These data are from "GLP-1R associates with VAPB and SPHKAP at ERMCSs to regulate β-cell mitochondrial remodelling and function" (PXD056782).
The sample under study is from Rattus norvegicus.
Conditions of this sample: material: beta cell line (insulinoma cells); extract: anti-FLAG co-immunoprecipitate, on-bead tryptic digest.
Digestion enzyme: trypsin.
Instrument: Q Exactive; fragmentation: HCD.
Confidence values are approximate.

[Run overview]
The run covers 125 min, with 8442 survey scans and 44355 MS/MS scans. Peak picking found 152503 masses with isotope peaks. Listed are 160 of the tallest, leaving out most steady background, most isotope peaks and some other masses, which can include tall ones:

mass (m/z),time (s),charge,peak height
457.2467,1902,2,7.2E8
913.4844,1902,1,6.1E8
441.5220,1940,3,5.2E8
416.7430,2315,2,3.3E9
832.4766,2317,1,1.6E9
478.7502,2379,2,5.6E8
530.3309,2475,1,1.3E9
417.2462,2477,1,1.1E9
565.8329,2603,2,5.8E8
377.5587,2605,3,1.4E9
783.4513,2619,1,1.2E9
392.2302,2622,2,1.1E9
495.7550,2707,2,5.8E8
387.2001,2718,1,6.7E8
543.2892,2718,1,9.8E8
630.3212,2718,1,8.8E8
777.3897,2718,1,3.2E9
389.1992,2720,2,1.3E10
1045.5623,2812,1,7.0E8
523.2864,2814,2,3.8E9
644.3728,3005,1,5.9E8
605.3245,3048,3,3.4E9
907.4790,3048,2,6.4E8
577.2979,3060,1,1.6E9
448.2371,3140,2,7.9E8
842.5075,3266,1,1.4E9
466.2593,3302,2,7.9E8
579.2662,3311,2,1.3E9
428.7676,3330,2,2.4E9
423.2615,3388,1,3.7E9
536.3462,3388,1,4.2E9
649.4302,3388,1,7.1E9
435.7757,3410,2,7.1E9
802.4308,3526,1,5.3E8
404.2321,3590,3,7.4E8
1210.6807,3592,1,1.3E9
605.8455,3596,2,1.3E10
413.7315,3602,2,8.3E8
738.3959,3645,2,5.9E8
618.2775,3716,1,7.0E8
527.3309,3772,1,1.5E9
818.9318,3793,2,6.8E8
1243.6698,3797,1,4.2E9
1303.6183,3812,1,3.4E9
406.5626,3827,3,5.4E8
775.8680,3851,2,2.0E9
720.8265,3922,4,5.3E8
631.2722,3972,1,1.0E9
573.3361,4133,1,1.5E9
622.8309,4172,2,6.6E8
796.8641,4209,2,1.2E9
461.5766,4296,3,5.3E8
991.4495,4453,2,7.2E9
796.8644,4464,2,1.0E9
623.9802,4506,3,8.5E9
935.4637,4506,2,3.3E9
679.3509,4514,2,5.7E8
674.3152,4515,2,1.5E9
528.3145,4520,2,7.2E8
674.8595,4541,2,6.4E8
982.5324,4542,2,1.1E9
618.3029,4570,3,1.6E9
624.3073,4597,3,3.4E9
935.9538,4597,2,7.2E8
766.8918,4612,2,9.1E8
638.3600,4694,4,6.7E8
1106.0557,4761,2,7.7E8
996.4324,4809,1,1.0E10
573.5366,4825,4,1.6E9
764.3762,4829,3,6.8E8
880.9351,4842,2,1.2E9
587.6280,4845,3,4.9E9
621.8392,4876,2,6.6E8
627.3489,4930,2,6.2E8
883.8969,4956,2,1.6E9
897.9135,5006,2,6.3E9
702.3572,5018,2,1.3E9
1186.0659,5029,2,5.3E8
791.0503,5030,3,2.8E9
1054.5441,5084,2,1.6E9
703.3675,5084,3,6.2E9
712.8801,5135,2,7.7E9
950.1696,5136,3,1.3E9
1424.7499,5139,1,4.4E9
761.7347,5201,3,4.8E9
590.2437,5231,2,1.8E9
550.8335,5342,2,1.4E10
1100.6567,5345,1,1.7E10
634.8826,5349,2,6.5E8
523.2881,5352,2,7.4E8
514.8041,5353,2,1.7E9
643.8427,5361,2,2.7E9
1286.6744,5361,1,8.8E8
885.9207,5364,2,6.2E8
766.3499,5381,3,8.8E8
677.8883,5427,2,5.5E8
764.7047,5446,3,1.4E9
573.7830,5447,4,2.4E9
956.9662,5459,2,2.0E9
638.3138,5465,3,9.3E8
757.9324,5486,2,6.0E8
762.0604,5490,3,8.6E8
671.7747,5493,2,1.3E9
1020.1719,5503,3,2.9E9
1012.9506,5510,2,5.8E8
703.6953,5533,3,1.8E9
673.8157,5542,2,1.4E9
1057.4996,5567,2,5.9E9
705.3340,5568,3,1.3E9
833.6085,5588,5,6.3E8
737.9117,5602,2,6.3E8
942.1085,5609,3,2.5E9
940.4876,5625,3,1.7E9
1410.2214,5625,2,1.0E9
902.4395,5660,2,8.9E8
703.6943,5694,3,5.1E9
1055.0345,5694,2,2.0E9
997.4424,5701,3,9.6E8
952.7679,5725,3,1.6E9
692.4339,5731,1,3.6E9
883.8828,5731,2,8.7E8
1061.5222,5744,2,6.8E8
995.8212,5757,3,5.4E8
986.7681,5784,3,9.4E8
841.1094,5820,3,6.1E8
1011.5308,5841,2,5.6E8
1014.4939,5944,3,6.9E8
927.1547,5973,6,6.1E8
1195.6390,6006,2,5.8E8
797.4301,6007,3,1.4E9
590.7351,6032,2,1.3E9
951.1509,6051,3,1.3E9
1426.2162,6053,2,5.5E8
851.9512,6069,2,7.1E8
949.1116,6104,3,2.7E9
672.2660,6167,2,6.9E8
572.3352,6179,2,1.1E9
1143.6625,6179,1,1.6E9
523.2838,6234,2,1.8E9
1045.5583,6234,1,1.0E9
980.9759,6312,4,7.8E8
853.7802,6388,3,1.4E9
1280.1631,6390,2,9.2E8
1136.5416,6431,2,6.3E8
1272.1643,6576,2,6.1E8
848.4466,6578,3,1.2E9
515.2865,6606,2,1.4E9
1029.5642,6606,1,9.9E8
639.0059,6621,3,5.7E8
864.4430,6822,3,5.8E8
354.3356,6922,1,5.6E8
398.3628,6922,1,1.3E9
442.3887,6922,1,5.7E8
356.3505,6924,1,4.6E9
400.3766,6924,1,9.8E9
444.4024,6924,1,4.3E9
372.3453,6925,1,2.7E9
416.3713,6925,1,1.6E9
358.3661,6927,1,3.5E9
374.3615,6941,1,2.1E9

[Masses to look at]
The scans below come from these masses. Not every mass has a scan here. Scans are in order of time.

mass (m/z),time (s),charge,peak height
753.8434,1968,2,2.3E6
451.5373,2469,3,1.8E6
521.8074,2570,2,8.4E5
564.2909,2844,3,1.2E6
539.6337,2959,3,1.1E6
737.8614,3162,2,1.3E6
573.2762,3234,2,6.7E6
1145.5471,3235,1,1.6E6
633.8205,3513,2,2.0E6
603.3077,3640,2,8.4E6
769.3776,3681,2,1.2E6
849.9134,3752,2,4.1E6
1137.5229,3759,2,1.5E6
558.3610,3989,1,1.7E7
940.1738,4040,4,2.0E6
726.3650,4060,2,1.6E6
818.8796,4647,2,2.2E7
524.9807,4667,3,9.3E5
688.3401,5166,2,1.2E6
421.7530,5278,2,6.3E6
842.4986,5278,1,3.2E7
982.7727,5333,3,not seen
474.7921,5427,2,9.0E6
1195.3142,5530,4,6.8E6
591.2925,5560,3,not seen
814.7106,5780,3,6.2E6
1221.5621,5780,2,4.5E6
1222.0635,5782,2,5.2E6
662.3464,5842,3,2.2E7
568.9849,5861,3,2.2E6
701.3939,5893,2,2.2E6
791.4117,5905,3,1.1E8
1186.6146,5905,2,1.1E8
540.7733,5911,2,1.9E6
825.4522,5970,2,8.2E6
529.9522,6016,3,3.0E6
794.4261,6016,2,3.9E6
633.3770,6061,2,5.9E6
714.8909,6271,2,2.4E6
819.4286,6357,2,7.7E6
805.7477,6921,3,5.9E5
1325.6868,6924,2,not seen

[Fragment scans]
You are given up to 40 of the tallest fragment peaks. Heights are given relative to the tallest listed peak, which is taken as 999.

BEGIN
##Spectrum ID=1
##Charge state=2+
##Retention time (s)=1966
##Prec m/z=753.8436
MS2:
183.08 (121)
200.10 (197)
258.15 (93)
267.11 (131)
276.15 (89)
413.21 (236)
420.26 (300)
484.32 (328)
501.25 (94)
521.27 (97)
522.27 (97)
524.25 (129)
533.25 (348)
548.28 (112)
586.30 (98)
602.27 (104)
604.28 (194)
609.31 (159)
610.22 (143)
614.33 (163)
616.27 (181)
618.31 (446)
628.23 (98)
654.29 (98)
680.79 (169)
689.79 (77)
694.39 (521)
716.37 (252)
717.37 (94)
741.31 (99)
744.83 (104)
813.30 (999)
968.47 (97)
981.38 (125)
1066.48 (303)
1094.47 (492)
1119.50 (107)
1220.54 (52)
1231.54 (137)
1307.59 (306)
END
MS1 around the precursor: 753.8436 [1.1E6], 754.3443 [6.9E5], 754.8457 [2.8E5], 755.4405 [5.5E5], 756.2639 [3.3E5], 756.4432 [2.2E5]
Peptide call: not identified

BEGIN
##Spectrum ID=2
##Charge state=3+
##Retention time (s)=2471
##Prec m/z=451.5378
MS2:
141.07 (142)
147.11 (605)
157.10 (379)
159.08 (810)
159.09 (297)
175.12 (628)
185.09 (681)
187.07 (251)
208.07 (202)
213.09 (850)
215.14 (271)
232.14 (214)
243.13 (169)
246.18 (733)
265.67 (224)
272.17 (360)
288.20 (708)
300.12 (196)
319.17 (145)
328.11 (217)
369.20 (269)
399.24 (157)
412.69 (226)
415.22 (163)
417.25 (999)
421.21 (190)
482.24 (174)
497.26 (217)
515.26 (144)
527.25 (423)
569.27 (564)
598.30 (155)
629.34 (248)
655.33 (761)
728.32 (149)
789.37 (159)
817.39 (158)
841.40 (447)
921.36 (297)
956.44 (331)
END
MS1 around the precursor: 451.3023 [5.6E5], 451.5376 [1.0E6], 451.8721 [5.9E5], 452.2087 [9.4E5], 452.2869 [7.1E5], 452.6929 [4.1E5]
Peptide call: SPDPDWGTQHGR
Chance of being right: 99%
Peaks accounted for:
y1 +R	175.12
y2 +G	232.14
y3 +H	369.20
y4 +Q	497.26
y5 +T	598.30
y6 +G	655.33
y7 +W	841.40
y7++	421.21
y8 +D	956.44
y9++ +P	527.25
b2 +SP	185.09
b3 +D	300.12
y7-NH3++	412.69
a2	157.10
internal DPD	328.11
immonium W	159.09

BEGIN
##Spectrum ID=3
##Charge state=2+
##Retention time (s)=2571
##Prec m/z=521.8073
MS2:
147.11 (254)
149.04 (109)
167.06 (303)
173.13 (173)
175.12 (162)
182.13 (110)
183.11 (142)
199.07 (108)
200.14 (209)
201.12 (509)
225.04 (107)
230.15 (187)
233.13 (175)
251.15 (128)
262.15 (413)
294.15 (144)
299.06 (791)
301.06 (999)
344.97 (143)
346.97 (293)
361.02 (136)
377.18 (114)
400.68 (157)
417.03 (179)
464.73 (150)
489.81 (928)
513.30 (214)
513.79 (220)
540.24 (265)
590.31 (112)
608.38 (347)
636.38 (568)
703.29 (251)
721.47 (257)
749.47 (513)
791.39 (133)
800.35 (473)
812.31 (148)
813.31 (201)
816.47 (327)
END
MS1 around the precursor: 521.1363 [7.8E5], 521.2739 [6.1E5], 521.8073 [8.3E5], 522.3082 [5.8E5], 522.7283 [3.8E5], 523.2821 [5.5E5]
Peptide call: RVPSPVLM(ox)K
Chance of being right: 90%
Peaks accounted for:
y1 +K	147.11
y2 +M(ox)	294.15
b6	636.38
b7 +L	749.47
y2-CH4SO	230.15
a6	608.38
a7	721.47
precursor-CH4SO++	489.81
precursor-NH3++	513.30
precursor-NH3++ iso1	513.79

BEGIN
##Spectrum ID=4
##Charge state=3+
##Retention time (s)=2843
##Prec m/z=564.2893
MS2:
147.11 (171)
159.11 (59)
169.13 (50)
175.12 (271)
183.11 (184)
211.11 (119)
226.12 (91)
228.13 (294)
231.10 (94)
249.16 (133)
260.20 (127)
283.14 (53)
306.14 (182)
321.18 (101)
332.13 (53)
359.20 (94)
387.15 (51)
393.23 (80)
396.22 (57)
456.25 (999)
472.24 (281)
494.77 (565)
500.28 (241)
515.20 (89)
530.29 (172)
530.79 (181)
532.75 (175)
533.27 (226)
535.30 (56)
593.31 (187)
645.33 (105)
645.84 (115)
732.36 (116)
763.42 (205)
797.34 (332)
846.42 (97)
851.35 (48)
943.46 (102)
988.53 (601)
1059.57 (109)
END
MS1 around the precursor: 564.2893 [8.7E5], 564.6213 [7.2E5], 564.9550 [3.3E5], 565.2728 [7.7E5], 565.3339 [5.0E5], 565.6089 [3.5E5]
Peptide call: LNSSTEAPQGLHPPSR
Chance of being right: 99%
Peaks accounted for:
y1 +R	175.12
y3 +PS	359.20
y4 +P	456.25
y5 +H	593.31
y7 +GL	763.42
y9 +PQ	988.53
y9++	494.77
y10 +A	1059.57
y10++	530.29
y12++ +TE	645.33
y14++ +SS	732.36
b2 +LN	228.13
b2-NH3	211.11
internal PQ	226.12
internal TE	231.10
internal PQG	283.14
internal PQGL	396.22
y10++ iso1	530.79
y12++ iso1	645.84

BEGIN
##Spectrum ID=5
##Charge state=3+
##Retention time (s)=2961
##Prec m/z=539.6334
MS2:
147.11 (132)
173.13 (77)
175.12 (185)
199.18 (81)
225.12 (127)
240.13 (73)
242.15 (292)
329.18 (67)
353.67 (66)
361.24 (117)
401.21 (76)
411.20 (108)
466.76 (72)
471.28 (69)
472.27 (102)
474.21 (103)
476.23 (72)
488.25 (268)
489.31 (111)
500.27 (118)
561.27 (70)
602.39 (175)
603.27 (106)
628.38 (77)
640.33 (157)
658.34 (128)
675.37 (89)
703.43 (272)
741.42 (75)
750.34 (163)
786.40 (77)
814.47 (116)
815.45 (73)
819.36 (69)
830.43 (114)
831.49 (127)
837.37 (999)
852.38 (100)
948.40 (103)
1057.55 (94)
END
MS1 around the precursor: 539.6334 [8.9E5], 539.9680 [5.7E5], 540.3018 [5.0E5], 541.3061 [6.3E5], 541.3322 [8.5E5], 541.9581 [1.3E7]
Peptide call: KELEGTQQTLQTIK
Chance of being right: 99%
Peaks accounted for:
y1 +K	147.11
y3 +TI	361.24
y4 +Q	489.31
y5 +L	602.39
y6 +T	703.43
y7 +Q	831.49
b4	500.27
b6 +GT	658.34
b7 +Q	786.40
y4-NH3	472.27
y7-NH3	814.47
b2-H2O	240.13
b6-H2O	640.33
Probably co-isolated: LQSFDSPER [z=2] - y1 175.12, b2 242.15, b3 329.18, y3 401.21, y4 488.25, y5 603.27, y6 750.34, y7 837.37

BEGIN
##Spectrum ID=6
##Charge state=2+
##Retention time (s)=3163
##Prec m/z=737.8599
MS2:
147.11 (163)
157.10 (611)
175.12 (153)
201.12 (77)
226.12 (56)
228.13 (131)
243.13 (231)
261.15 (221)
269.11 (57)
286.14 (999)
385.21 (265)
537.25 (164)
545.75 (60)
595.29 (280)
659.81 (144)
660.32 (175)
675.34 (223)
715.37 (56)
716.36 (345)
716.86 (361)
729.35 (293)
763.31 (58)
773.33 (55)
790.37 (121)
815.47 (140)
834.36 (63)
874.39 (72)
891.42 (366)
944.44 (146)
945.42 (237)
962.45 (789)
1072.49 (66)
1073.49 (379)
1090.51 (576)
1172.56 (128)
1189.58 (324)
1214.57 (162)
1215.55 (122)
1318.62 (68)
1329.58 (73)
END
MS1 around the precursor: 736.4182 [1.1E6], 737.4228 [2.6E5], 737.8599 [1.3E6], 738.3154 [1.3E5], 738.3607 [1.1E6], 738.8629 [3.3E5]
Peptide call: (carb)-LEVQATDREENK
Chance of being right: 85%
Peaks accounted for:
y1 +K	147.11
y2 +N	261.15
y5 +REE	675.34
y6 +D	790.37
y7 +T	891.42
y8 +A	962.45
y9 +Q	1090.51
y9++	545.75
y10 +V	1189.58
y10++	595.29
y11 +E	1318.62
y11++	659.81
b1 +(carb)-L	157.10
b2 +E	286.14
b3 +V	385.21
b10	1214.57
y6-NH3	773.33
y7-NH3	874.39
y8-H2O	944.44
y8-NH3	945.42
y9-H2O	1072.49
y9-NH3	1073.49
y9-NH3++	537.25
y10-NH3	1172.56
precursor-NH3++	729.35
internal VQ	228.13

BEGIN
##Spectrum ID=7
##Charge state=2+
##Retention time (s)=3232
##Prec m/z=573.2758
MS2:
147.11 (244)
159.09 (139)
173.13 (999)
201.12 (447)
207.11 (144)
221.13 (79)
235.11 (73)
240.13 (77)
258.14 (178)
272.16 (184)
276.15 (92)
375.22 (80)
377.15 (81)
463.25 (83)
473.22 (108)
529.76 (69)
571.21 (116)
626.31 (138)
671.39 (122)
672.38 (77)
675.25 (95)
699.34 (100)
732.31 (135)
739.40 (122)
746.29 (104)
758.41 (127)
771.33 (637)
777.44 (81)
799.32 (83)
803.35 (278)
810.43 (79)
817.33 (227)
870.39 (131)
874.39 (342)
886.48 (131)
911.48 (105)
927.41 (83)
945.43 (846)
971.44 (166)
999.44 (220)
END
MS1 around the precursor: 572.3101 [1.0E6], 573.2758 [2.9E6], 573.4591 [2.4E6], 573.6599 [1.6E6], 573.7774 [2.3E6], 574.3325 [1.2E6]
Peptide call: SLAAAGYDVEK with a sodium ion in place of a proton (+21.982 Da) (unlocalised)
Chance of being right: 90%
Peaks accounted for:
y1 +K	147.11
y2 +E	276.15
y3 +V	375.22
y6 +GYD(na)	732.31
y7 +A	803.35
y8 +A	874.39
y9 +A	945.43
y9++	473.22
y10++ +L	529.76
b2 +SL	201.12
b3 +A	272.16
b8	771.33
b9 +V	870.39
b10 +E	999.44
y2-H2O	258.14
y9-H2O	927.41
a2	173.13
a10	971.44

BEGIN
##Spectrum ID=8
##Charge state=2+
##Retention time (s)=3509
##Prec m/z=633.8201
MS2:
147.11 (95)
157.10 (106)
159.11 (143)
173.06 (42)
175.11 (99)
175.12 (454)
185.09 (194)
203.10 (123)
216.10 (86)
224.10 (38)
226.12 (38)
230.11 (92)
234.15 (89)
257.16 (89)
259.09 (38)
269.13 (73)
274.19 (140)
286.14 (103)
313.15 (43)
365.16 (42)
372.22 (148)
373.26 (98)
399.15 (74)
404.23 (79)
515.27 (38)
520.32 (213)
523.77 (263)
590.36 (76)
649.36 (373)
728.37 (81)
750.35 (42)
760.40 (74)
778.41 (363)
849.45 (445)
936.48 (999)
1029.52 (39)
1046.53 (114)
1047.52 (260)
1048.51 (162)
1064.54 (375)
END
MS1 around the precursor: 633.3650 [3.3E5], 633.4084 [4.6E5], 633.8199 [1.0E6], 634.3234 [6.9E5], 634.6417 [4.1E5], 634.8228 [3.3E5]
Peptide call: TTQSAEEFVVR
Chance of being right: 99%
Peaks accounted for:
y1 +R	175.12
y2 +V	274.19
y3 +V	373.26
y4 +F	520.32
y5 +E	649.36
y6 +E	778.41
y7 +A	849.45
y8 +S	936.48
y9 +Q	1064.54
b2 +TT	203.10
y2-NH3	257.16
y6-H2O	760.40
y9-H2O	1046.53
y9-NH3	1047.52
y9-H2O++	523.77
b2-H2O	185.09
b3-H2O	313.15
a2	175.11
internal QS	216.10
internal TQ	230.11
internal EE	259.09

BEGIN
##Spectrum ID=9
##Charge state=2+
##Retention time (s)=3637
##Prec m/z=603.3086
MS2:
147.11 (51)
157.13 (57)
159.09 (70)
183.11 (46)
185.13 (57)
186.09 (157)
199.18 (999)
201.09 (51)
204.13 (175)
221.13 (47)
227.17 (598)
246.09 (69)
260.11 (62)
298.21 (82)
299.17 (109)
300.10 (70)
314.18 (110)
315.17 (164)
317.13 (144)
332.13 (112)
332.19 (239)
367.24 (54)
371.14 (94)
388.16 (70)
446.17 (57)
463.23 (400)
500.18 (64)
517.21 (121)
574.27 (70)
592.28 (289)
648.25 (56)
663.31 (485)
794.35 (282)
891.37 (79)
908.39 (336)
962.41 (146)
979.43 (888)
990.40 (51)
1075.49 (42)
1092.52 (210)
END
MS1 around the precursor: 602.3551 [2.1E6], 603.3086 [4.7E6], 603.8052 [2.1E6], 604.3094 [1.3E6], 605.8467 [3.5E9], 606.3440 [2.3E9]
Peptide call: ILANMAEMQGK
Chance of being right: 90%
Peaks accounted for:
y1 +K	147.11
y2 +G	204.13
y3 +Q	332.19
y4 +M	463.23
y5 +E	592.28
y6 +A	663.31
y7 +M	794.35
y8 +N	908.39
y9 +A	979.43
y10 +L	1092.52
b2 +IL	227.17
b3 +A	298.21
y3-H2O	314.18
y3-NH3	315.17
y5-H2O	574.27
y8-NH3	891.37
y9-NH3	962.41
y10-NH3	1075.49
a2	199.18
internal LA-CO	157.13
internal LA	185.13
internal AN	186.09
internal AE	201.09
internal NM	246.09
internal MQ	260.11
internal LAN	299.17
internal ANM	317.13
internal MAE	332.13
internal ANMA	388.16
internal NMAE	446.17

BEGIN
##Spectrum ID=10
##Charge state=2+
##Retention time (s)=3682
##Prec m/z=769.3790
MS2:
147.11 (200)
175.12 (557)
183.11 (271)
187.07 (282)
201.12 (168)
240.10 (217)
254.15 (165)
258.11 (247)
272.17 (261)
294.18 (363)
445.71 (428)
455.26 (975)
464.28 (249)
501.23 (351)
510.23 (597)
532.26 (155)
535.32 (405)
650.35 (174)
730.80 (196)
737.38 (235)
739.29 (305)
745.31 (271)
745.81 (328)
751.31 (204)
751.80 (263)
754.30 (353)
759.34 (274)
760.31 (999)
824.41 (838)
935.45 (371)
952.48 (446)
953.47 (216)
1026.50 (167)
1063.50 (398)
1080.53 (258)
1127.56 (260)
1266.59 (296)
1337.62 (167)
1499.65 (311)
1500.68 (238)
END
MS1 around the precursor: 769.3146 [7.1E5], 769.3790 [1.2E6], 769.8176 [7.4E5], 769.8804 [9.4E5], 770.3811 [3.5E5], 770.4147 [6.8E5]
Peptide call: LSAGEQQSSDAGLFK
Chance of being right: 99%
Peaks accounted for:
y1 +K	147.11
y2 +F	294.18
y4 +GL	464.28
y5 +A	535.32
y6 +D	650.35
y7 +S	737.38
y8 +S	824.41
y9 +Q	952.48
y10 +Q	1080.53
y12 +GE	1266.59
y13 +A	1337.62
b2 +LS	201.12
y9-NH3	935.45
y10-NH3	1063.50
y10-NH3++	532.26
b2-H2O	183.11
b3-H2O	254.15
internal AGE-H2O	240.10
internal AGE	258.11

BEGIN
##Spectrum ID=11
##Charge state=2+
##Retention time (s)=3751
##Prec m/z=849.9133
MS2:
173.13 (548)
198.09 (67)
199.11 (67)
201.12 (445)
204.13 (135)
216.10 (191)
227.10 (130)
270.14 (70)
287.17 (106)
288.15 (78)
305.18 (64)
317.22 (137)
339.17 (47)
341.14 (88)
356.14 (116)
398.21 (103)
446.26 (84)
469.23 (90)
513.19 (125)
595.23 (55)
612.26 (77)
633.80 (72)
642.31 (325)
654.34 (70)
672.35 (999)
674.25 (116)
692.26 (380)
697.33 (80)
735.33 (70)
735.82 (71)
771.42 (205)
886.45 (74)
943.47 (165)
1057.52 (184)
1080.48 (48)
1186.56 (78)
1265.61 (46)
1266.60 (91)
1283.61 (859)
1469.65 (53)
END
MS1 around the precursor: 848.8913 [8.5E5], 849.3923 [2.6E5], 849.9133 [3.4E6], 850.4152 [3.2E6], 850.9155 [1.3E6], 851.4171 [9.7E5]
Peptide call: SLSQPENGDVPEELGK
Chance of being right: 99%
Peaks accounted for:
y2 +GK	204.13
y3 +L	317.22
y4 +E	446.26
y6 +PE	672.35
y7 +V	771.42
y8 +D	886.45
y9 +G	943.47
y10 +N	1057.52
y11 +E	1186.56
y12 +P	1283.61
b2 +SL	201.12
b3 +S	288.15
b6 +QPE	642.31
y6-H2O	654.34
y12-H2O	1265.61
y12-NH3++	633.80
y13-H2O++	697.33
b3-H2O	270.14
b4-H2O	398.21
a2	173.13
internal SQ-H2O	198.09
internal PE-CO	199.11
internal SQ	216.10
internal PE	227.10
internal PEN	341.14
internal PEE	356.14
internal PEEL	469.23
internal PENGD	513.19
internal PENGDV	612.26

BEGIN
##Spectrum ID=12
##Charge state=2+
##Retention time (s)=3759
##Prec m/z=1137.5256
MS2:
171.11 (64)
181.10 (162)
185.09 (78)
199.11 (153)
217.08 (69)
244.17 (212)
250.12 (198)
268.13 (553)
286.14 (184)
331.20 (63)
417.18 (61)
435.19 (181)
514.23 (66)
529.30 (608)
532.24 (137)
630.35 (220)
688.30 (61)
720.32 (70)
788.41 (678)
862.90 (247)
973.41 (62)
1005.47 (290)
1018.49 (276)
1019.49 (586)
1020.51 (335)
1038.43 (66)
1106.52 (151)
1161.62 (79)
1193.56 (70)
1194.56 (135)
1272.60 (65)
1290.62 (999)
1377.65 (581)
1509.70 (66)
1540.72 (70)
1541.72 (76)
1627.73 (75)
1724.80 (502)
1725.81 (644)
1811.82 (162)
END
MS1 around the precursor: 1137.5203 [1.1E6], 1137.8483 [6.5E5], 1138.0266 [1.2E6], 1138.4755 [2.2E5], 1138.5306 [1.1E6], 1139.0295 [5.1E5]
Peptide call: YTPTSPSYSPSSPEYTPTSPK
Chance of being right: 99%
Peaks accounted for:
y2 +PK	244.17
y3 +S	331.20
y5 +PT	529.30
y6 +T	630.35
y9 +PEY	1019.49
y10 +S	1106.52
y11 +S	1193.56
y12 +P	1290.62
y13 +S	1377.65
y14 +Y	1540.72
y15 +S	1627.73
y16 +P	1724.80
y16++	862.90
y17 +S	1811.82
y19++ +PT	1005.47
y12-H2O	1272.60
b5-H2O	532.24
internal TP-CO	171.11
internal TP-H2O	181.10
internal SP	185.09
internal TP	199.11
internal PTS-H2O	268.13
internal PTS	286.14
internal SPSY	435.19
y14 iso1	1541.72
y16 iso1	1725.81

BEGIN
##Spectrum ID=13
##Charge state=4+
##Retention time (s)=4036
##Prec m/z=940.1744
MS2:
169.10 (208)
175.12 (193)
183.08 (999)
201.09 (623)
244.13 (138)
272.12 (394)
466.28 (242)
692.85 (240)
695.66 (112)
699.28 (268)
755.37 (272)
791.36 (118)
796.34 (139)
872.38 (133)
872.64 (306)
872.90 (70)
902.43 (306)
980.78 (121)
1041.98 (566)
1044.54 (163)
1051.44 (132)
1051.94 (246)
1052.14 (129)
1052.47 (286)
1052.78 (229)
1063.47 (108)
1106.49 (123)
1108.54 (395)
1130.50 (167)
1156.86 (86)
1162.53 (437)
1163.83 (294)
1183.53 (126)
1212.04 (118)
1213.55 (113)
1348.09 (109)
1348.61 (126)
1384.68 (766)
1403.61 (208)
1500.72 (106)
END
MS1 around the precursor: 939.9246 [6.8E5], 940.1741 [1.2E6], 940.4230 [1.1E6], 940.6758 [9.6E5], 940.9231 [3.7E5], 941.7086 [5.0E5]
Peptide call: no confident match

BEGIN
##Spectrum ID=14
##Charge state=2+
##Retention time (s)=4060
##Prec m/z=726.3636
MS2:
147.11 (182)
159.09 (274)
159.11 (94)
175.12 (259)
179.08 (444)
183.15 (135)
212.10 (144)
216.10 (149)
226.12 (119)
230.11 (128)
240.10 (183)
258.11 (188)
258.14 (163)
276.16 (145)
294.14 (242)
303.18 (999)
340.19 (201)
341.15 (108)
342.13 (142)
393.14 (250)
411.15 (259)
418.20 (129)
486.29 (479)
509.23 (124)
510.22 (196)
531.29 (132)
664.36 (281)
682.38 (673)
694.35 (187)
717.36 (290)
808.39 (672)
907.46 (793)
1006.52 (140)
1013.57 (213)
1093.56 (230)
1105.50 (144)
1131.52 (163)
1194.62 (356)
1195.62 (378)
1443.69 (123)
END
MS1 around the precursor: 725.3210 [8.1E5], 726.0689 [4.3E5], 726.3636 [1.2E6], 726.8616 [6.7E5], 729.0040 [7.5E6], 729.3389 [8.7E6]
Peptide call: QETSVVNYIDQR
Chance of being right: 99%
Peaks accounted for:
y1 +R	175.12
y2 +Q	303.18
y3 +D	418.20
y4 +I	531.29
y5 +Y	694.35
y6 +N	808.39
y7 +V	907.46
y8 +V	1006.52
y9 +S	1093.56
b2 +QE	258.11
b2-H2O	240.10
b3-H2O	341.15
b3-NH3	342.13
b10-H2O	1131.52
a2	230.11
precursor-H2O++	717.36

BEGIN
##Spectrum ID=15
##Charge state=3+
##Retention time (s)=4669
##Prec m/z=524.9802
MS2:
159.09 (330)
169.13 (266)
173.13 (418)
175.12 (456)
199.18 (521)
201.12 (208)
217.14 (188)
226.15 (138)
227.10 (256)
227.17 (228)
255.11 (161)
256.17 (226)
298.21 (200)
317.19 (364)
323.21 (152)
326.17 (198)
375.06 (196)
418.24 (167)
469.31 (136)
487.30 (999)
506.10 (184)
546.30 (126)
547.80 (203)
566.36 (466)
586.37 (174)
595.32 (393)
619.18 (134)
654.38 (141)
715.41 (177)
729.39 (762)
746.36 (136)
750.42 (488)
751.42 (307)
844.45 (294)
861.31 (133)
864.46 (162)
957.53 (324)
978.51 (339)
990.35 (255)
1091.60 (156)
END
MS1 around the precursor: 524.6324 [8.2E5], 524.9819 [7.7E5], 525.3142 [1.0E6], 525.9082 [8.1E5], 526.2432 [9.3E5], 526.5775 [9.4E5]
Peptide call: LLAALLNNPHLVER
Chance of being right: 99%
Peaks accounted for:
y1 +R	175.12
y6	750.42
y7 +N	864.46
y8 +N	978.51
y9 +L	1091.60
y9++	546.30
b2 +LL	227.17
b3 +A	298.21
a2	199.18
internal LAA	256.17

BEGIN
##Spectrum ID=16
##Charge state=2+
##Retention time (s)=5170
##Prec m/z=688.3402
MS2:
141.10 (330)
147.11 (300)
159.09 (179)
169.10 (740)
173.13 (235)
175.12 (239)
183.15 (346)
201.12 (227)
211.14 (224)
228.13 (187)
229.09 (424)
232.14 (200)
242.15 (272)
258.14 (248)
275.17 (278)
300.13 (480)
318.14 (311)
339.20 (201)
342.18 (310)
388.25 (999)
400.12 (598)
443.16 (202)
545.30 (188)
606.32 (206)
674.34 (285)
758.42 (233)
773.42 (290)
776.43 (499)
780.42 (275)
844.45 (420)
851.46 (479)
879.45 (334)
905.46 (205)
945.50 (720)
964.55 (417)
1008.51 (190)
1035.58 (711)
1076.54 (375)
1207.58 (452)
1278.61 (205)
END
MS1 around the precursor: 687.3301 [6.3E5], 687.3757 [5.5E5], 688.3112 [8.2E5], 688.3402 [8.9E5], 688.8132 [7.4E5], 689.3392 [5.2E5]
Peptide call: PAMMTAVEALEGR
Chance of being right: 99%
Peaks accounted for:
y1 +R	175.12
y2 +G	232.14
y5 +ALE	545.30
y6 +E	674.34
y7 +V	773.42
y8 +A	844.45
y9 +T	945.50
y10 +M	1076.54
y11 +M	1207.58
y12 +A	1278.61
b2 +PA	169.10
b3 +M	300.13
a2	141.10

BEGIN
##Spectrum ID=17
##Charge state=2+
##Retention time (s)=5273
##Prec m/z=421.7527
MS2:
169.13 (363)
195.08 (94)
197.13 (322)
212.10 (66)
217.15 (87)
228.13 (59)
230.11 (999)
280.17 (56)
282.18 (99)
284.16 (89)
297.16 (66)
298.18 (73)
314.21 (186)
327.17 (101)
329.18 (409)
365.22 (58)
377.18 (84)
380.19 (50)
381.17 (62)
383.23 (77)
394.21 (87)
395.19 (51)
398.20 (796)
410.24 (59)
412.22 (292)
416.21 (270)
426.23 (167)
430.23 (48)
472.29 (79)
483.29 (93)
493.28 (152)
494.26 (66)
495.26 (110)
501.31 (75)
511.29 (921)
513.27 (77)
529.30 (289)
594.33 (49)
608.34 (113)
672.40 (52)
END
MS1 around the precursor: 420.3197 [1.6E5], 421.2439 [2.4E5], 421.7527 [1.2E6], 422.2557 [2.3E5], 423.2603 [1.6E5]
Peptide call: TQVSIPVV
Chance of being right: 99%
Peaks accounted for:
y2 +VV	217.15
y3 +P	314.21
b2 +TQ	230.11
b3 +V	329.18
b4 +S	416.21
b5 +I	529.30
b2-H2O	212.10
b4-H2O	398.20
b5-H2O	511.29
b6-H2O	608.34
a5	501.31
internal PV-CO	169.13
internal PV	197.13
internal QV	228.13
internal SIP-H2O	280.17
internal SIP	298.18

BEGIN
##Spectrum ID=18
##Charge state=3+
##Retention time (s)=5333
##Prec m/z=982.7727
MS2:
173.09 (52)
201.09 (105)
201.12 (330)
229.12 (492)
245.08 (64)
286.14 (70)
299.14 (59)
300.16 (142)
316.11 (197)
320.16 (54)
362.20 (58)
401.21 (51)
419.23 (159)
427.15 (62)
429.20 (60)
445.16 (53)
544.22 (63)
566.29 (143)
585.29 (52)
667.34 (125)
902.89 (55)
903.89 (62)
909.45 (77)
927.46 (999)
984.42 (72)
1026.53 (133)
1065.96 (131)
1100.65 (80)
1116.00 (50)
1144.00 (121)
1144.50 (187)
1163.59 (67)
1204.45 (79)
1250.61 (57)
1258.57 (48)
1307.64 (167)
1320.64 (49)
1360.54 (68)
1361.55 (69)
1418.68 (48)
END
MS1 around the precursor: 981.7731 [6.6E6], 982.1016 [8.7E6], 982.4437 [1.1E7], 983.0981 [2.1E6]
Peptide call: not identified

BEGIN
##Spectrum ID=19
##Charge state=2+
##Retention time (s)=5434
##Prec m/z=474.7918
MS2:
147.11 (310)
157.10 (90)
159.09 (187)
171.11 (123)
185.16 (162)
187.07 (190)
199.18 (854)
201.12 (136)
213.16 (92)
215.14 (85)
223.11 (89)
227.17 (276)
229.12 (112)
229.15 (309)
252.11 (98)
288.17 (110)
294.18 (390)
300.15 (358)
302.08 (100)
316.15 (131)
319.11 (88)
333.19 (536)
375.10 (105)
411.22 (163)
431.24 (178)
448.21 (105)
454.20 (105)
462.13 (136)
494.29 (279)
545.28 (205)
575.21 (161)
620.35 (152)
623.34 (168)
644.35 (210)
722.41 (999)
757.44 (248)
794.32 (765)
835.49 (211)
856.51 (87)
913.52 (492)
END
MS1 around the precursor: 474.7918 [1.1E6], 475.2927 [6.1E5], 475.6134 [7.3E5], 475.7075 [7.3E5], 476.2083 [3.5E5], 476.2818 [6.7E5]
Peptide call: LLVESLFK
Chance of being right: 99%
Peaks accounted for:
y1 +K	147.11
y2 +F	294.18
y4 +SL	494.29
y5 +E	623.34
y6 +V	722.41
y7 +L	835.49
b2 +LL	227.17
a2	199.18
Probably co-isolated: IGELVGVLVNHFK [z=3] - b2 171.11, b3 300.15, y3 431.24, y4 545.28, y5 644.35, y6 757.44, y7 856.51, y8 913.52

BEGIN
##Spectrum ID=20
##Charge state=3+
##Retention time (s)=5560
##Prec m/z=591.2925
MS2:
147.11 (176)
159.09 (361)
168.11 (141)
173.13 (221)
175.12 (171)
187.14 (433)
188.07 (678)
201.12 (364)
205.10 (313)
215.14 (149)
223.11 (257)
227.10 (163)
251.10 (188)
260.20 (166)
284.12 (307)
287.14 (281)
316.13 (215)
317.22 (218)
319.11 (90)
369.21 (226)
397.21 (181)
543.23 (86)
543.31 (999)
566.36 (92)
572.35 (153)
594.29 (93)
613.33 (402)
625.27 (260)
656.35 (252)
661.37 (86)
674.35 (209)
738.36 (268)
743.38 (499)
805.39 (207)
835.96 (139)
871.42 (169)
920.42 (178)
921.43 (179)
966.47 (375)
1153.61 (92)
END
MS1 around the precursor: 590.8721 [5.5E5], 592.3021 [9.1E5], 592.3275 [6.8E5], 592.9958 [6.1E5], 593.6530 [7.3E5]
Peptide call: (ac)-MLVEGSELQSGAQQPR
Chance of being right: 90%
Peaks accounted for:
y1 +R	175.12
y6	656.35
y7 +S	743.38
b2 +(ac)-ML	287.14
Probably co-isolated: AAVMHDILDMMPEGIK [z=3] - y1 147.11, y2 260.20, y3 317.22, y5 543.31, b7 738.36, y8 920.42, b9 966.47

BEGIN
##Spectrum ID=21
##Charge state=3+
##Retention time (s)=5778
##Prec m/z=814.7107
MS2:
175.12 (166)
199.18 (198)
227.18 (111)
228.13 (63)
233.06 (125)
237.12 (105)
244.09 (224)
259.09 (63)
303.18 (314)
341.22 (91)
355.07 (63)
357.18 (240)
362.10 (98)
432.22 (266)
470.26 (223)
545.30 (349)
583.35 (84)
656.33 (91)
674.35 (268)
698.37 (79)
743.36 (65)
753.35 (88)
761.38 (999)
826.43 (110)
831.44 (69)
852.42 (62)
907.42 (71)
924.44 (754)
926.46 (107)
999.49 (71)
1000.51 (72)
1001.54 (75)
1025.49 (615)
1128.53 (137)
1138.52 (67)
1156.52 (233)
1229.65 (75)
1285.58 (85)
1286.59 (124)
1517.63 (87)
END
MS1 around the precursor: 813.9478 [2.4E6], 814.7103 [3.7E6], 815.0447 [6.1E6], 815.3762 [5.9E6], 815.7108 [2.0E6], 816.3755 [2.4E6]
Peptide call: ILNEIDAGVCEEMTYSEIEQR
Chance of being right: 99%
Peaks accounted for:
y1 +R	175.12
y2 +Q	303.18
y3 +E	432.22
y4 +I	545.30
y5 +E	674.35
y6 +S	761.38
y7 +Y	924.44
y8 +T	1025.49
y9 +M	1156.52
y10 +E	1285.58
y12 +CE	1517.63
b2 +IL	227.18
b3 +N	341.22
b4 +E	470.26
b5 +I	583.35
b6 +D	698.37
b8 +AG	826.43
b12	1286.59
y5-H2O	656.33
y6-H2O	743.36
y7-NH3	907.42
y9-H2O	1138.52
a2	199.18
internal LN	228.13
internal CE	233.06
internal NE	244.09
internal EE	259.09
internal LNE	357.18
internal CEE	362.10

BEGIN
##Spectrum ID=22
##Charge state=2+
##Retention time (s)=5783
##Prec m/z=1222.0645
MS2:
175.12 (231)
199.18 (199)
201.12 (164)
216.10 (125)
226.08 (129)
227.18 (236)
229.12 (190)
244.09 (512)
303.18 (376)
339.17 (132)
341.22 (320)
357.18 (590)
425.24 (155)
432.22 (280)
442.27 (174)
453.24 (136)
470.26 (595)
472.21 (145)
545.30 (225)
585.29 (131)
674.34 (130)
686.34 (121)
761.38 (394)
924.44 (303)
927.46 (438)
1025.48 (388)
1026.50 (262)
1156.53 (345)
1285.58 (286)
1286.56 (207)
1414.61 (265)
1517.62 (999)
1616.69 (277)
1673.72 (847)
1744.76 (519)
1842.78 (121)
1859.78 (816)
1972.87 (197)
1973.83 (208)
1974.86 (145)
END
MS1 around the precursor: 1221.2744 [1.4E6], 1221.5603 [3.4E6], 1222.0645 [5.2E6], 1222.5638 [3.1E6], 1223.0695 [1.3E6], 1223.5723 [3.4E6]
Peptide call: ILNEIDAGVCEEMTYSEIEQR selected as M+1
Chance of being right: 99%
Peaks accounted for:
y1 +R	175.12
y2 +Q	303.18
y3 +E	432.22
y4 +I	545.30
y5 +E	674.34
y6 +S	761.38
y7 +Y	924.44
y8 +T	1025.48
y9 +M	1156.53
y10 +E	1285.58
y11 +E	1414.61
y12 +C	1517.62
y13 +V	1616.69
y14 +G	1673.72
y15 +A	1744.76
y16 +D	1859.78
y17 +I	1972.87
b2 +IL	227.18
b3 +N	341.22
b4 +E	470.26
b4-NH3	453.24
a2	199.18
a4	442.27
internal ID-CO	201.12
internal NE-CO	216.10
internal NE-H2O	226.08
internal ID	229.12
internal NE	244.09
internal LNE-H2O	339.17
internal LNE	357.18
internal NEID	472.21

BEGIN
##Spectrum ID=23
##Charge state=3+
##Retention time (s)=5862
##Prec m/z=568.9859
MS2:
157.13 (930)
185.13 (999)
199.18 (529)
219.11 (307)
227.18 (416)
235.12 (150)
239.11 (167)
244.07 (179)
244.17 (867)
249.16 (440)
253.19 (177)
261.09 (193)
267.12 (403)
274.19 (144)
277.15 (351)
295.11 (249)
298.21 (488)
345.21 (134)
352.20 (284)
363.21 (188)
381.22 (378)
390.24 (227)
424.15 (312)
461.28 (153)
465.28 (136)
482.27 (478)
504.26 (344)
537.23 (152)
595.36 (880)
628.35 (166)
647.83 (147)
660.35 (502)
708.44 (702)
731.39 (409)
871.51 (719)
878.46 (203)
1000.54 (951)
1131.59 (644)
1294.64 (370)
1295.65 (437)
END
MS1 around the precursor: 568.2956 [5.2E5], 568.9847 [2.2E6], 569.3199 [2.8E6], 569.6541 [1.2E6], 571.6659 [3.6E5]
Peptide call: LALLYMEYLLTHPK
Chance of being right: 99%
Peaks accounted for:
y2 +PK	244.17
y3 +H	381.22
y4 +T	482.27
y5 +L	595.36
y6 +L	708.44
y7 +Y	871.51
y8 +E	1000.54
y9 +M	1131.59
y10 +Y	1294.64
y10++	647.83
b2 +LA	185.13
b3 +L	298.21
b12++	731.39
y3-H2O	363.21
a2	157.13
internal LL-CO	199.18
internal LL	227.18
internal HP	235.12
internal TH	239.11
internal LY-CO	249.16
internal ME	261.09
internal YM-CO	267.12
internal LY	277.15
internal YM	295.11
internal LTH	352.20
internal LLY	390.24
internal YME	424.15
internal ALLY	461.28
internal LLTH	465.28
internal LYME	537.23
y10 iso1	1295.65

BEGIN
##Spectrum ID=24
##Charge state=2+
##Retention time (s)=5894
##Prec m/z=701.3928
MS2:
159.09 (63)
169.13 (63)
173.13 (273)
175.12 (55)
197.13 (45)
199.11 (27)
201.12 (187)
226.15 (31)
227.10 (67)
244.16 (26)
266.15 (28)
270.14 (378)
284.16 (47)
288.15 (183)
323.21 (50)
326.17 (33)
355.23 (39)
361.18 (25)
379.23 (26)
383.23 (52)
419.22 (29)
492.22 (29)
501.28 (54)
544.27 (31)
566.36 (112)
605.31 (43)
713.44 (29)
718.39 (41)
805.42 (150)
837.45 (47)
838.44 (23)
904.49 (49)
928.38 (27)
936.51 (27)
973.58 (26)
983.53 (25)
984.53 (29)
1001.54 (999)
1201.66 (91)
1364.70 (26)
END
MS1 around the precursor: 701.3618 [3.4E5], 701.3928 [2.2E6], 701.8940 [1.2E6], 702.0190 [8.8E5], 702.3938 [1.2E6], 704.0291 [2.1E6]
Peptide call: SLSIPVSLLMGER
Chance of being right: 99%
Peaks accounted for:
y1 +R	175.12
y3 +GE	361.18
y5 +LM	605.31
y6 +L	718.39
y7 +S	805.42
y8 +V	904.49
y9 +P	1001.54
y9++	501.28
y11 +SI	1201.66
b2 +SL	201.12
b3 +S	288.15
y9-H2O	983.53
y9-NH3	984.53
b3-H2O	270.14
b4-H2O	383.23
a2	173.13
internal PV-CO	169.13
internal PV	197.13
internal PVS-H2O	266.15
internal PVS	284.16

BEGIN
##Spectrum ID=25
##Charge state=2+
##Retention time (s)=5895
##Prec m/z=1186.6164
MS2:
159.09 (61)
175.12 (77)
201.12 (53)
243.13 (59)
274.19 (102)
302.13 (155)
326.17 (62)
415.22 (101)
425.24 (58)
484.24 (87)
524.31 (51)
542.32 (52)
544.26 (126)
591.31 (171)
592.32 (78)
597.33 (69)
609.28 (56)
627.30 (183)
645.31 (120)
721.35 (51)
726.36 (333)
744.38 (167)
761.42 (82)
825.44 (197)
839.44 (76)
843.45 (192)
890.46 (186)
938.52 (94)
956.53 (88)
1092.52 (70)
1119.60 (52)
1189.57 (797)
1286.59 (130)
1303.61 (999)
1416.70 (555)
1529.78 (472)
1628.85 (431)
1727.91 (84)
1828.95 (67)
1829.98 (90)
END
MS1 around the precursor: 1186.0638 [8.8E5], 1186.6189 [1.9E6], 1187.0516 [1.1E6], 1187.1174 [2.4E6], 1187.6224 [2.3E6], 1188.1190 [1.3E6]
Peptide call: SDVLETVVLINPSDEAVSTEVR
Chance of being right: 99%
Peaks accounted for:
y1 +R	175.12
y2 +V	274.19
y5 +STE	591.31
y7 +AV	761.42
y8 +E	890.46
y10 +SD	1092.52
y11 +P	1189.57
y12 +N	1303.61
y13 +I	1416.70
y14 +L	1529.78
y15 +V	1628.85
y16 +V	1727.91
y17 +T	1828.95
b3 +SDV	302.13
b4 +L	415.22
b5 +E	544.26
b6 +T	645.31
b7 +V	744.38
b8 +V	843.45
b9 +L	956.53
y12-NH3	1286.59
b6-H2O	627.30
b7-H2O	726.36
b8-H2O	825.44
b9-H2O	938.52
internal TV	201.12
internal LE	243.13

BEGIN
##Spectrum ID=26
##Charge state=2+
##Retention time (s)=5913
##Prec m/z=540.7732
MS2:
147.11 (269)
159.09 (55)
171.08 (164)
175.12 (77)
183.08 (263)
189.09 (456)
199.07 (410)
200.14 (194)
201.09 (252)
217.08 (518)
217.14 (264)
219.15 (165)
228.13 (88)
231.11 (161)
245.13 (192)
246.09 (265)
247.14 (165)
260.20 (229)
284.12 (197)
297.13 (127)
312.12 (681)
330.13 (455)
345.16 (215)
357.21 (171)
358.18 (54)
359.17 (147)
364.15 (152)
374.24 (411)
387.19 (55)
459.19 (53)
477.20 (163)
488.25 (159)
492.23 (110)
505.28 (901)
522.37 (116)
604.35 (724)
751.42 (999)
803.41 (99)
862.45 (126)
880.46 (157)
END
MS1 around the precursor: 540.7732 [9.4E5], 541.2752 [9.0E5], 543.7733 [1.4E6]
Peptide call: (ac)-ASEFVMNLK
Chance of being right: 99%
Peaks accounted for:
y1 +K	147.11
y2 +L	260.20
y3 +N	374.24
y4 +M	505.28
y5 +V	604.35
y6 +F	751.42
y7 +E	880.46
b2 +(ac)-AS	201.09
b3 +E	330.13
b4 +F	477.20
y3-NH3	357.21
y4-NH3	488.25
y7-H2O	862.45
b2-H2O	183.08
b3-H2O	312.12
b4-H2O	459.19
internal SE-CO	189.09
internal SE-H2O	199.07
internal NL-CO	200.14
internal SE	217.08
internal FV-CO	219.15
internal NL	228.13
internal VM	231.11
internal MN	246.09
internal FV	247.14
internal VMN	345.16
internal MNL	359.17
internal SEF	364.15
internal FVMN	492.23

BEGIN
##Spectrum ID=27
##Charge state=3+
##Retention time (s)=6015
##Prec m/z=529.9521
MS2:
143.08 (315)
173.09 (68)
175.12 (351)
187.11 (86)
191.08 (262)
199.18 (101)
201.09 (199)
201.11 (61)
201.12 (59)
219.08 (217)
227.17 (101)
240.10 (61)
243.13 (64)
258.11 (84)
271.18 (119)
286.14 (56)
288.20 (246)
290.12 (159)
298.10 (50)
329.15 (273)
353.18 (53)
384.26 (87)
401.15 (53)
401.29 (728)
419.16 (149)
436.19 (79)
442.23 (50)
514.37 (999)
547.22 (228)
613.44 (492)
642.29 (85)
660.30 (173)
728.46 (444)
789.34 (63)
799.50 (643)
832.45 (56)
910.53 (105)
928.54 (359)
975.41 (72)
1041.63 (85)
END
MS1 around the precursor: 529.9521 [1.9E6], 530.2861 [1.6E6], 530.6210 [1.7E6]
Peptide call: SMAEQIEADVILLR
Chance of being right: 99%
Peaks accounted for:
y1 +R	175.12
y2 +L	288.20
y3 +L	401.29
y4 +I	514.37
y5 +V	613.44
y6 +D	728.46
y7 +A	799.50
y8 +E	928.54
y9 +I	1041.63
b2 +SM	219.08
b3 +A	290.12
b4 +E	419.16
b5 +Q	547.22
b6 +I	660.30
b7 +E	789.34
b9 +AD	975.41
y2-NH3	271.18
y3-NH3	384.26
y8-H2O	910.53
b4-H2O	401.15
b6-H2O	642.29
a2	191.08
internal AE-CO	173.09
internal IL-CO	199.18
internal AE	201.09
internal IL	227.17
internal EQ-H2O	240.10
internal IE	243.13
internal EQ	258.11
internal ADV	286.14
internal AEQ	329.15
internal AEQI	442.23

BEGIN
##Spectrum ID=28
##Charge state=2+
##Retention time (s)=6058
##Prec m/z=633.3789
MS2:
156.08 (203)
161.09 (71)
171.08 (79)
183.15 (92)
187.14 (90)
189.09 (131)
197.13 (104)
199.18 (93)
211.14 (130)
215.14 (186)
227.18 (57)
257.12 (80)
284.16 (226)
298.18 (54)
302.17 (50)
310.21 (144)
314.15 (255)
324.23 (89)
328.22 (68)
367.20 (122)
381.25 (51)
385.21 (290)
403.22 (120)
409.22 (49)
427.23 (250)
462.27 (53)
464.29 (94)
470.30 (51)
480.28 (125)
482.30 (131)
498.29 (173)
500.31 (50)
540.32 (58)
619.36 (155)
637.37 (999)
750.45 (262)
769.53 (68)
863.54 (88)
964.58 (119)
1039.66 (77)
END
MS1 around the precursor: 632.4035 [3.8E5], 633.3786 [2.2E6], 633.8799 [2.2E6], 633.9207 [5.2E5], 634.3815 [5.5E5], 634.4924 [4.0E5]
Peptide call: STLTLIPLLGTH
Chance of being right: 99%
Peaks accounted for:
y1 +H	156.08
y2 +T	257.12
y3 +G	314.15
y4 +L	427.23
y5 +L	540.32
y6 +P	637.37
y7 +I	750.45
y8 +L	863.54
y9 +T	964.58
b2 +ST	189.09
b3 +L	302.17
b4 +T	403.22
y4-H2O	409.22
y6-H2O	619.36
b2-H2O	171.08
b3-H2O	284.16
b4-H2O	385.21
b5-H2O	498.29
a2	161.09
internal IP-CO	183.15
internal TL-CO	187.14
internal TL-H2O	197.13
internal LI-CO	199.18
internal IP	211.14
internal TL	215.14
internal LI	227.18
internal LTL-H2O	310.21
internal LIP	324.23
internal LTL	328.22
internal PLLGT	482.30

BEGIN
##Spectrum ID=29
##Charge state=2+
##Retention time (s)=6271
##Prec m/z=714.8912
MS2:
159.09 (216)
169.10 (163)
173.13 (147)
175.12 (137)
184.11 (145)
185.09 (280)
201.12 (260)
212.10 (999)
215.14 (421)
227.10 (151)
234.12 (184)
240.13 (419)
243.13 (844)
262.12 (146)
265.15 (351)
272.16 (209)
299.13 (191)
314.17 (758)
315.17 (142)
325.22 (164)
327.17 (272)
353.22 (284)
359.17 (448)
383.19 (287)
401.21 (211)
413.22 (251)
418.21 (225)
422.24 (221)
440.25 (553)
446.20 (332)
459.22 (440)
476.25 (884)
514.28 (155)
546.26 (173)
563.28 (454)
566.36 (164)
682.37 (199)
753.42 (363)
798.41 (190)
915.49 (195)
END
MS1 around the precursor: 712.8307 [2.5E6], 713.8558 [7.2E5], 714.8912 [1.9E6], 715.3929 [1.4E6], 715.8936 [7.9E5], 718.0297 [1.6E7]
Peptide call: LEALSPAALSPNFV
Chance of being right: 98%
Peaks accounted for:
y2 +FV	265.15
y4 +PN	476.25
y5 +S	563.28
y9	915.49
b2 +LE	243.13
b3 +A	314.17
b5 +LS	514.28
b7 +PA	682.37
b8 +A	753.42
y4-NH3	459.22
y5-NH3	546.26
a2	215.14
internal PA	169.10
internal LS-CO	173.13
internal PN-CO	184.11
internal SP	185.09
internal LS	201.12
internal PN	212.10
internal NF-CO	234.12
internal PAA	240.13
internal NF	262.12
internal ALS	272.16
internal SPN	299.13
internal SPAA	327.17
internal PAAL	353.22
internal PNF	359.17
internal EALS	401.21
internal PAALS	440.25
internal SPNF	446.20

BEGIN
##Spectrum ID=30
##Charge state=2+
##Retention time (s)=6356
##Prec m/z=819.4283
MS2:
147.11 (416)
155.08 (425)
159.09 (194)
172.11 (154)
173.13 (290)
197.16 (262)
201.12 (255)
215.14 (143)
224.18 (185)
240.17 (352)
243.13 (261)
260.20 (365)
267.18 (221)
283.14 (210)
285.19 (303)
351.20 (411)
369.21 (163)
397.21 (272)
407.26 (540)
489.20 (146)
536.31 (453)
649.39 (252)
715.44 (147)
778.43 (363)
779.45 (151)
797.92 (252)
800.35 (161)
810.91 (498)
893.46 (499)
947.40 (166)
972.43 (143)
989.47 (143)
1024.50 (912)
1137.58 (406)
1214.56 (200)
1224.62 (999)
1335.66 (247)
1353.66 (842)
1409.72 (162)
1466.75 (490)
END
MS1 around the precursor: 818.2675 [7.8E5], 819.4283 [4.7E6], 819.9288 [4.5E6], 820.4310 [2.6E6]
Peptide call: (carb)-KIESLMDEIEFLK
Chance of being right: 90%
Peaks accounted for:
y1 +K	147.11
y2 +L	260.20
y3 +F	407.26
y4 +E	536.31
y5 +I	649.39
y6 +E	778.43
y7 +D	893.46
y8 +M	1024.50
y9 +L	1137.58
y10 +S	1224.62
y11 +E	1353.66
y12 +I	1466.75
b1 +(carb)-K	172.11
b2 +I	285.19
b8	989.47
y11-H2O	1335.66
b2-H2O	267.18
b3-NH3	397.21
b8-NH3	972.43
b10-NH3	1214.56
precursor-NH3++	810.91
internal SL-CO	173.13
internal SL	201.12
internal IE-CO	215.14
internal IE	243.13
internal LMDE	489.20

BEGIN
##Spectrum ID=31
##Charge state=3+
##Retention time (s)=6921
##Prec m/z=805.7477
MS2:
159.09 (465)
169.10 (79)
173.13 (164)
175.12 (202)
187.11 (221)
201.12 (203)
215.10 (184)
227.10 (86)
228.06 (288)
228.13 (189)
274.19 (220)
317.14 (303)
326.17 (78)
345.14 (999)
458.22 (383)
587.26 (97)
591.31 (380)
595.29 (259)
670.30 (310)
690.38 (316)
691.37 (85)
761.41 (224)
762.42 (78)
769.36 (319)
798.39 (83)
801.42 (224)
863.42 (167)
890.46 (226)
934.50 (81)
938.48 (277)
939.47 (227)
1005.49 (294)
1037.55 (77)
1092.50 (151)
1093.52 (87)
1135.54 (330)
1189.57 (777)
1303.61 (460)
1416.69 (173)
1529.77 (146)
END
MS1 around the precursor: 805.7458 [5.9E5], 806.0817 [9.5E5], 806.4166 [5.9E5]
Against scan 25, this peptide measures about 43.00 Da heavier. The peaks in common include scan 25's y5, y7, y8, y10, y11, y12, y13 and y14. Moved by the same mass: that scan's b3 to 345.14, b4 to 458.22, b5 to 587.26.
Peptide call: (carb)-SDVLETVVLINPSDEAVSTEVR
Chance of being right: 90%
Peaks accounted for:
y1 +R	175.12
y2 +V	274.19
y5 +STE	591.31
y6 +V	690.38
y7 +A	761.41
y8 +E	890.46
y9 +D	1005.49
y10 +S	1092.50
y11 +P	1189.57
y11++	595.29
y12 +N	1303.61
y13 +I	1416.69
y14 +L	1529.77
b3 +(carb)-SDV	345.14
b4 +L	458.22
b5 +E	587.26
b2-H2O	228.06
b6-H2O	670.30
b7-H2O	769.36
a3	317.14
internal VS-H2O	169.10
internal TV-CO	173.13
internal VS	187.11
internal TV	201.12
internal DV	215.10
internal IN	228.13

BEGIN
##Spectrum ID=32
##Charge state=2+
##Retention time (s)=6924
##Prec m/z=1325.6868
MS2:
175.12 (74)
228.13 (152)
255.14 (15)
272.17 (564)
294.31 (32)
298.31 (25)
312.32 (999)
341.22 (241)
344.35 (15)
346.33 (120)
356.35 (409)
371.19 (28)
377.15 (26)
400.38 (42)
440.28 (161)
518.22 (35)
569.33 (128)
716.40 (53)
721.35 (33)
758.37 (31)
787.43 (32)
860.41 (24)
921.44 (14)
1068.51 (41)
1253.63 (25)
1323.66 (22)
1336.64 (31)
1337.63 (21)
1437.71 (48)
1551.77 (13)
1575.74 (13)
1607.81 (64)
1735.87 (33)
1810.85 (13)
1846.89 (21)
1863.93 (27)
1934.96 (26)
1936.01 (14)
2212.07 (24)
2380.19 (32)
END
Peptide call: (carb)-AIIVEFAQQGLNAALFYENKDPR
Chance of being right: 90%
Peaks accounted for:
y1 +R	175.12
y2 +P	272.17
y6	758.37
y7 +Y	921.44
y8 +F	1068.51
y11 +AAL	1323.66
y12 +N	1437.71
y14 +GL	1607.81
y15 +Q	1735.87
y16 +Q	1863.93
y17 +A	1934.96
b2 +(carb)-AI	228.13
b3 +I	341.22
b4 +V	440.28
b5 +E	569.33
b6 +F	716.40
b7 +A	787.43
y2-NH3	255.14
y16-NH3	1846.89

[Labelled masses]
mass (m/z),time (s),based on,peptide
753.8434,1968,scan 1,unknown
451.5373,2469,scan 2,SPDPDWGTQHGR
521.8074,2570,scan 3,RVPSPVLM(ox)K
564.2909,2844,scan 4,LNSSTEAPQGLHPPSR
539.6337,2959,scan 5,KELEGTQQTLQTIK
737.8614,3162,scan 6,(carb)-LEVQATDREENK
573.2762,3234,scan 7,SLAAAGYDVEK with a sodium ion in place of a proton (+21.982 Da) (unlocalised)
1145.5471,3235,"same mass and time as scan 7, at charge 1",SLAAAGYDVEK + a sodium ion in place of a proton (+21.982 Da) (site open)
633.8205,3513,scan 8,TTQSAEEFVVR
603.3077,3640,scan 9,ILANMAEMQGK
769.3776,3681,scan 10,LSAGEQQSSDAGLFK
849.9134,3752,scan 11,SLSQPENGDVPEELGK
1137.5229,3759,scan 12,YTPTSPSYSPSSPEYTPTSPK
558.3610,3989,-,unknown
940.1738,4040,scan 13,unknown
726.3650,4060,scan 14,QETSVVNYIDQR
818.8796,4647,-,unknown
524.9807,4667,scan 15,LLAALLNNPHLVER
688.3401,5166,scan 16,PAMMTAVEALEGR
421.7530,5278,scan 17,TQVSIPVV
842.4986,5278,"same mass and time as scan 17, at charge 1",TQVSIPVV
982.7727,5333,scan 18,unknown
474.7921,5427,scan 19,LLVESLFK
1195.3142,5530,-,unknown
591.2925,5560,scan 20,(ac)-MLVEGSELQSGAQQPR
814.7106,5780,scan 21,ILNEIDAGVCEEMTYSEIEQR
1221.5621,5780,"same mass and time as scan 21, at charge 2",ILNEIDAGVCEEMTYSEIEQR
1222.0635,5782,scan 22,ILNEIDAGVCEEMTYSEIEQR selected as M+1
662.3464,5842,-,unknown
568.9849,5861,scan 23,LALLYMEYLLTHPK
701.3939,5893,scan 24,SLSIPVSLLMGER
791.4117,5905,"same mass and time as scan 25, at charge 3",SDVLETVVLINPSDEAVSTEVR
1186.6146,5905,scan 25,SDVLETVVLINPSDEAVSTEVR
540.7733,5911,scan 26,(ac)-ASEFVMNLK
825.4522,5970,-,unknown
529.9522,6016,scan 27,SMAEQIEADVILLR
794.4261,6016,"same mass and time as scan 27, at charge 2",SMAEQIEADVILLR
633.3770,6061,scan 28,STLTLIPLLGTH
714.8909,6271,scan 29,LEALSPAALSPNFV
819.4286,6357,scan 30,(carb)-KIESLMDEIEFLK
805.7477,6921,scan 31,(carb)-SDVLETVVLINPSDEAVSTEVR
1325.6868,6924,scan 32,(carb)-AIIVEFAQQGLNAALFYENKDPR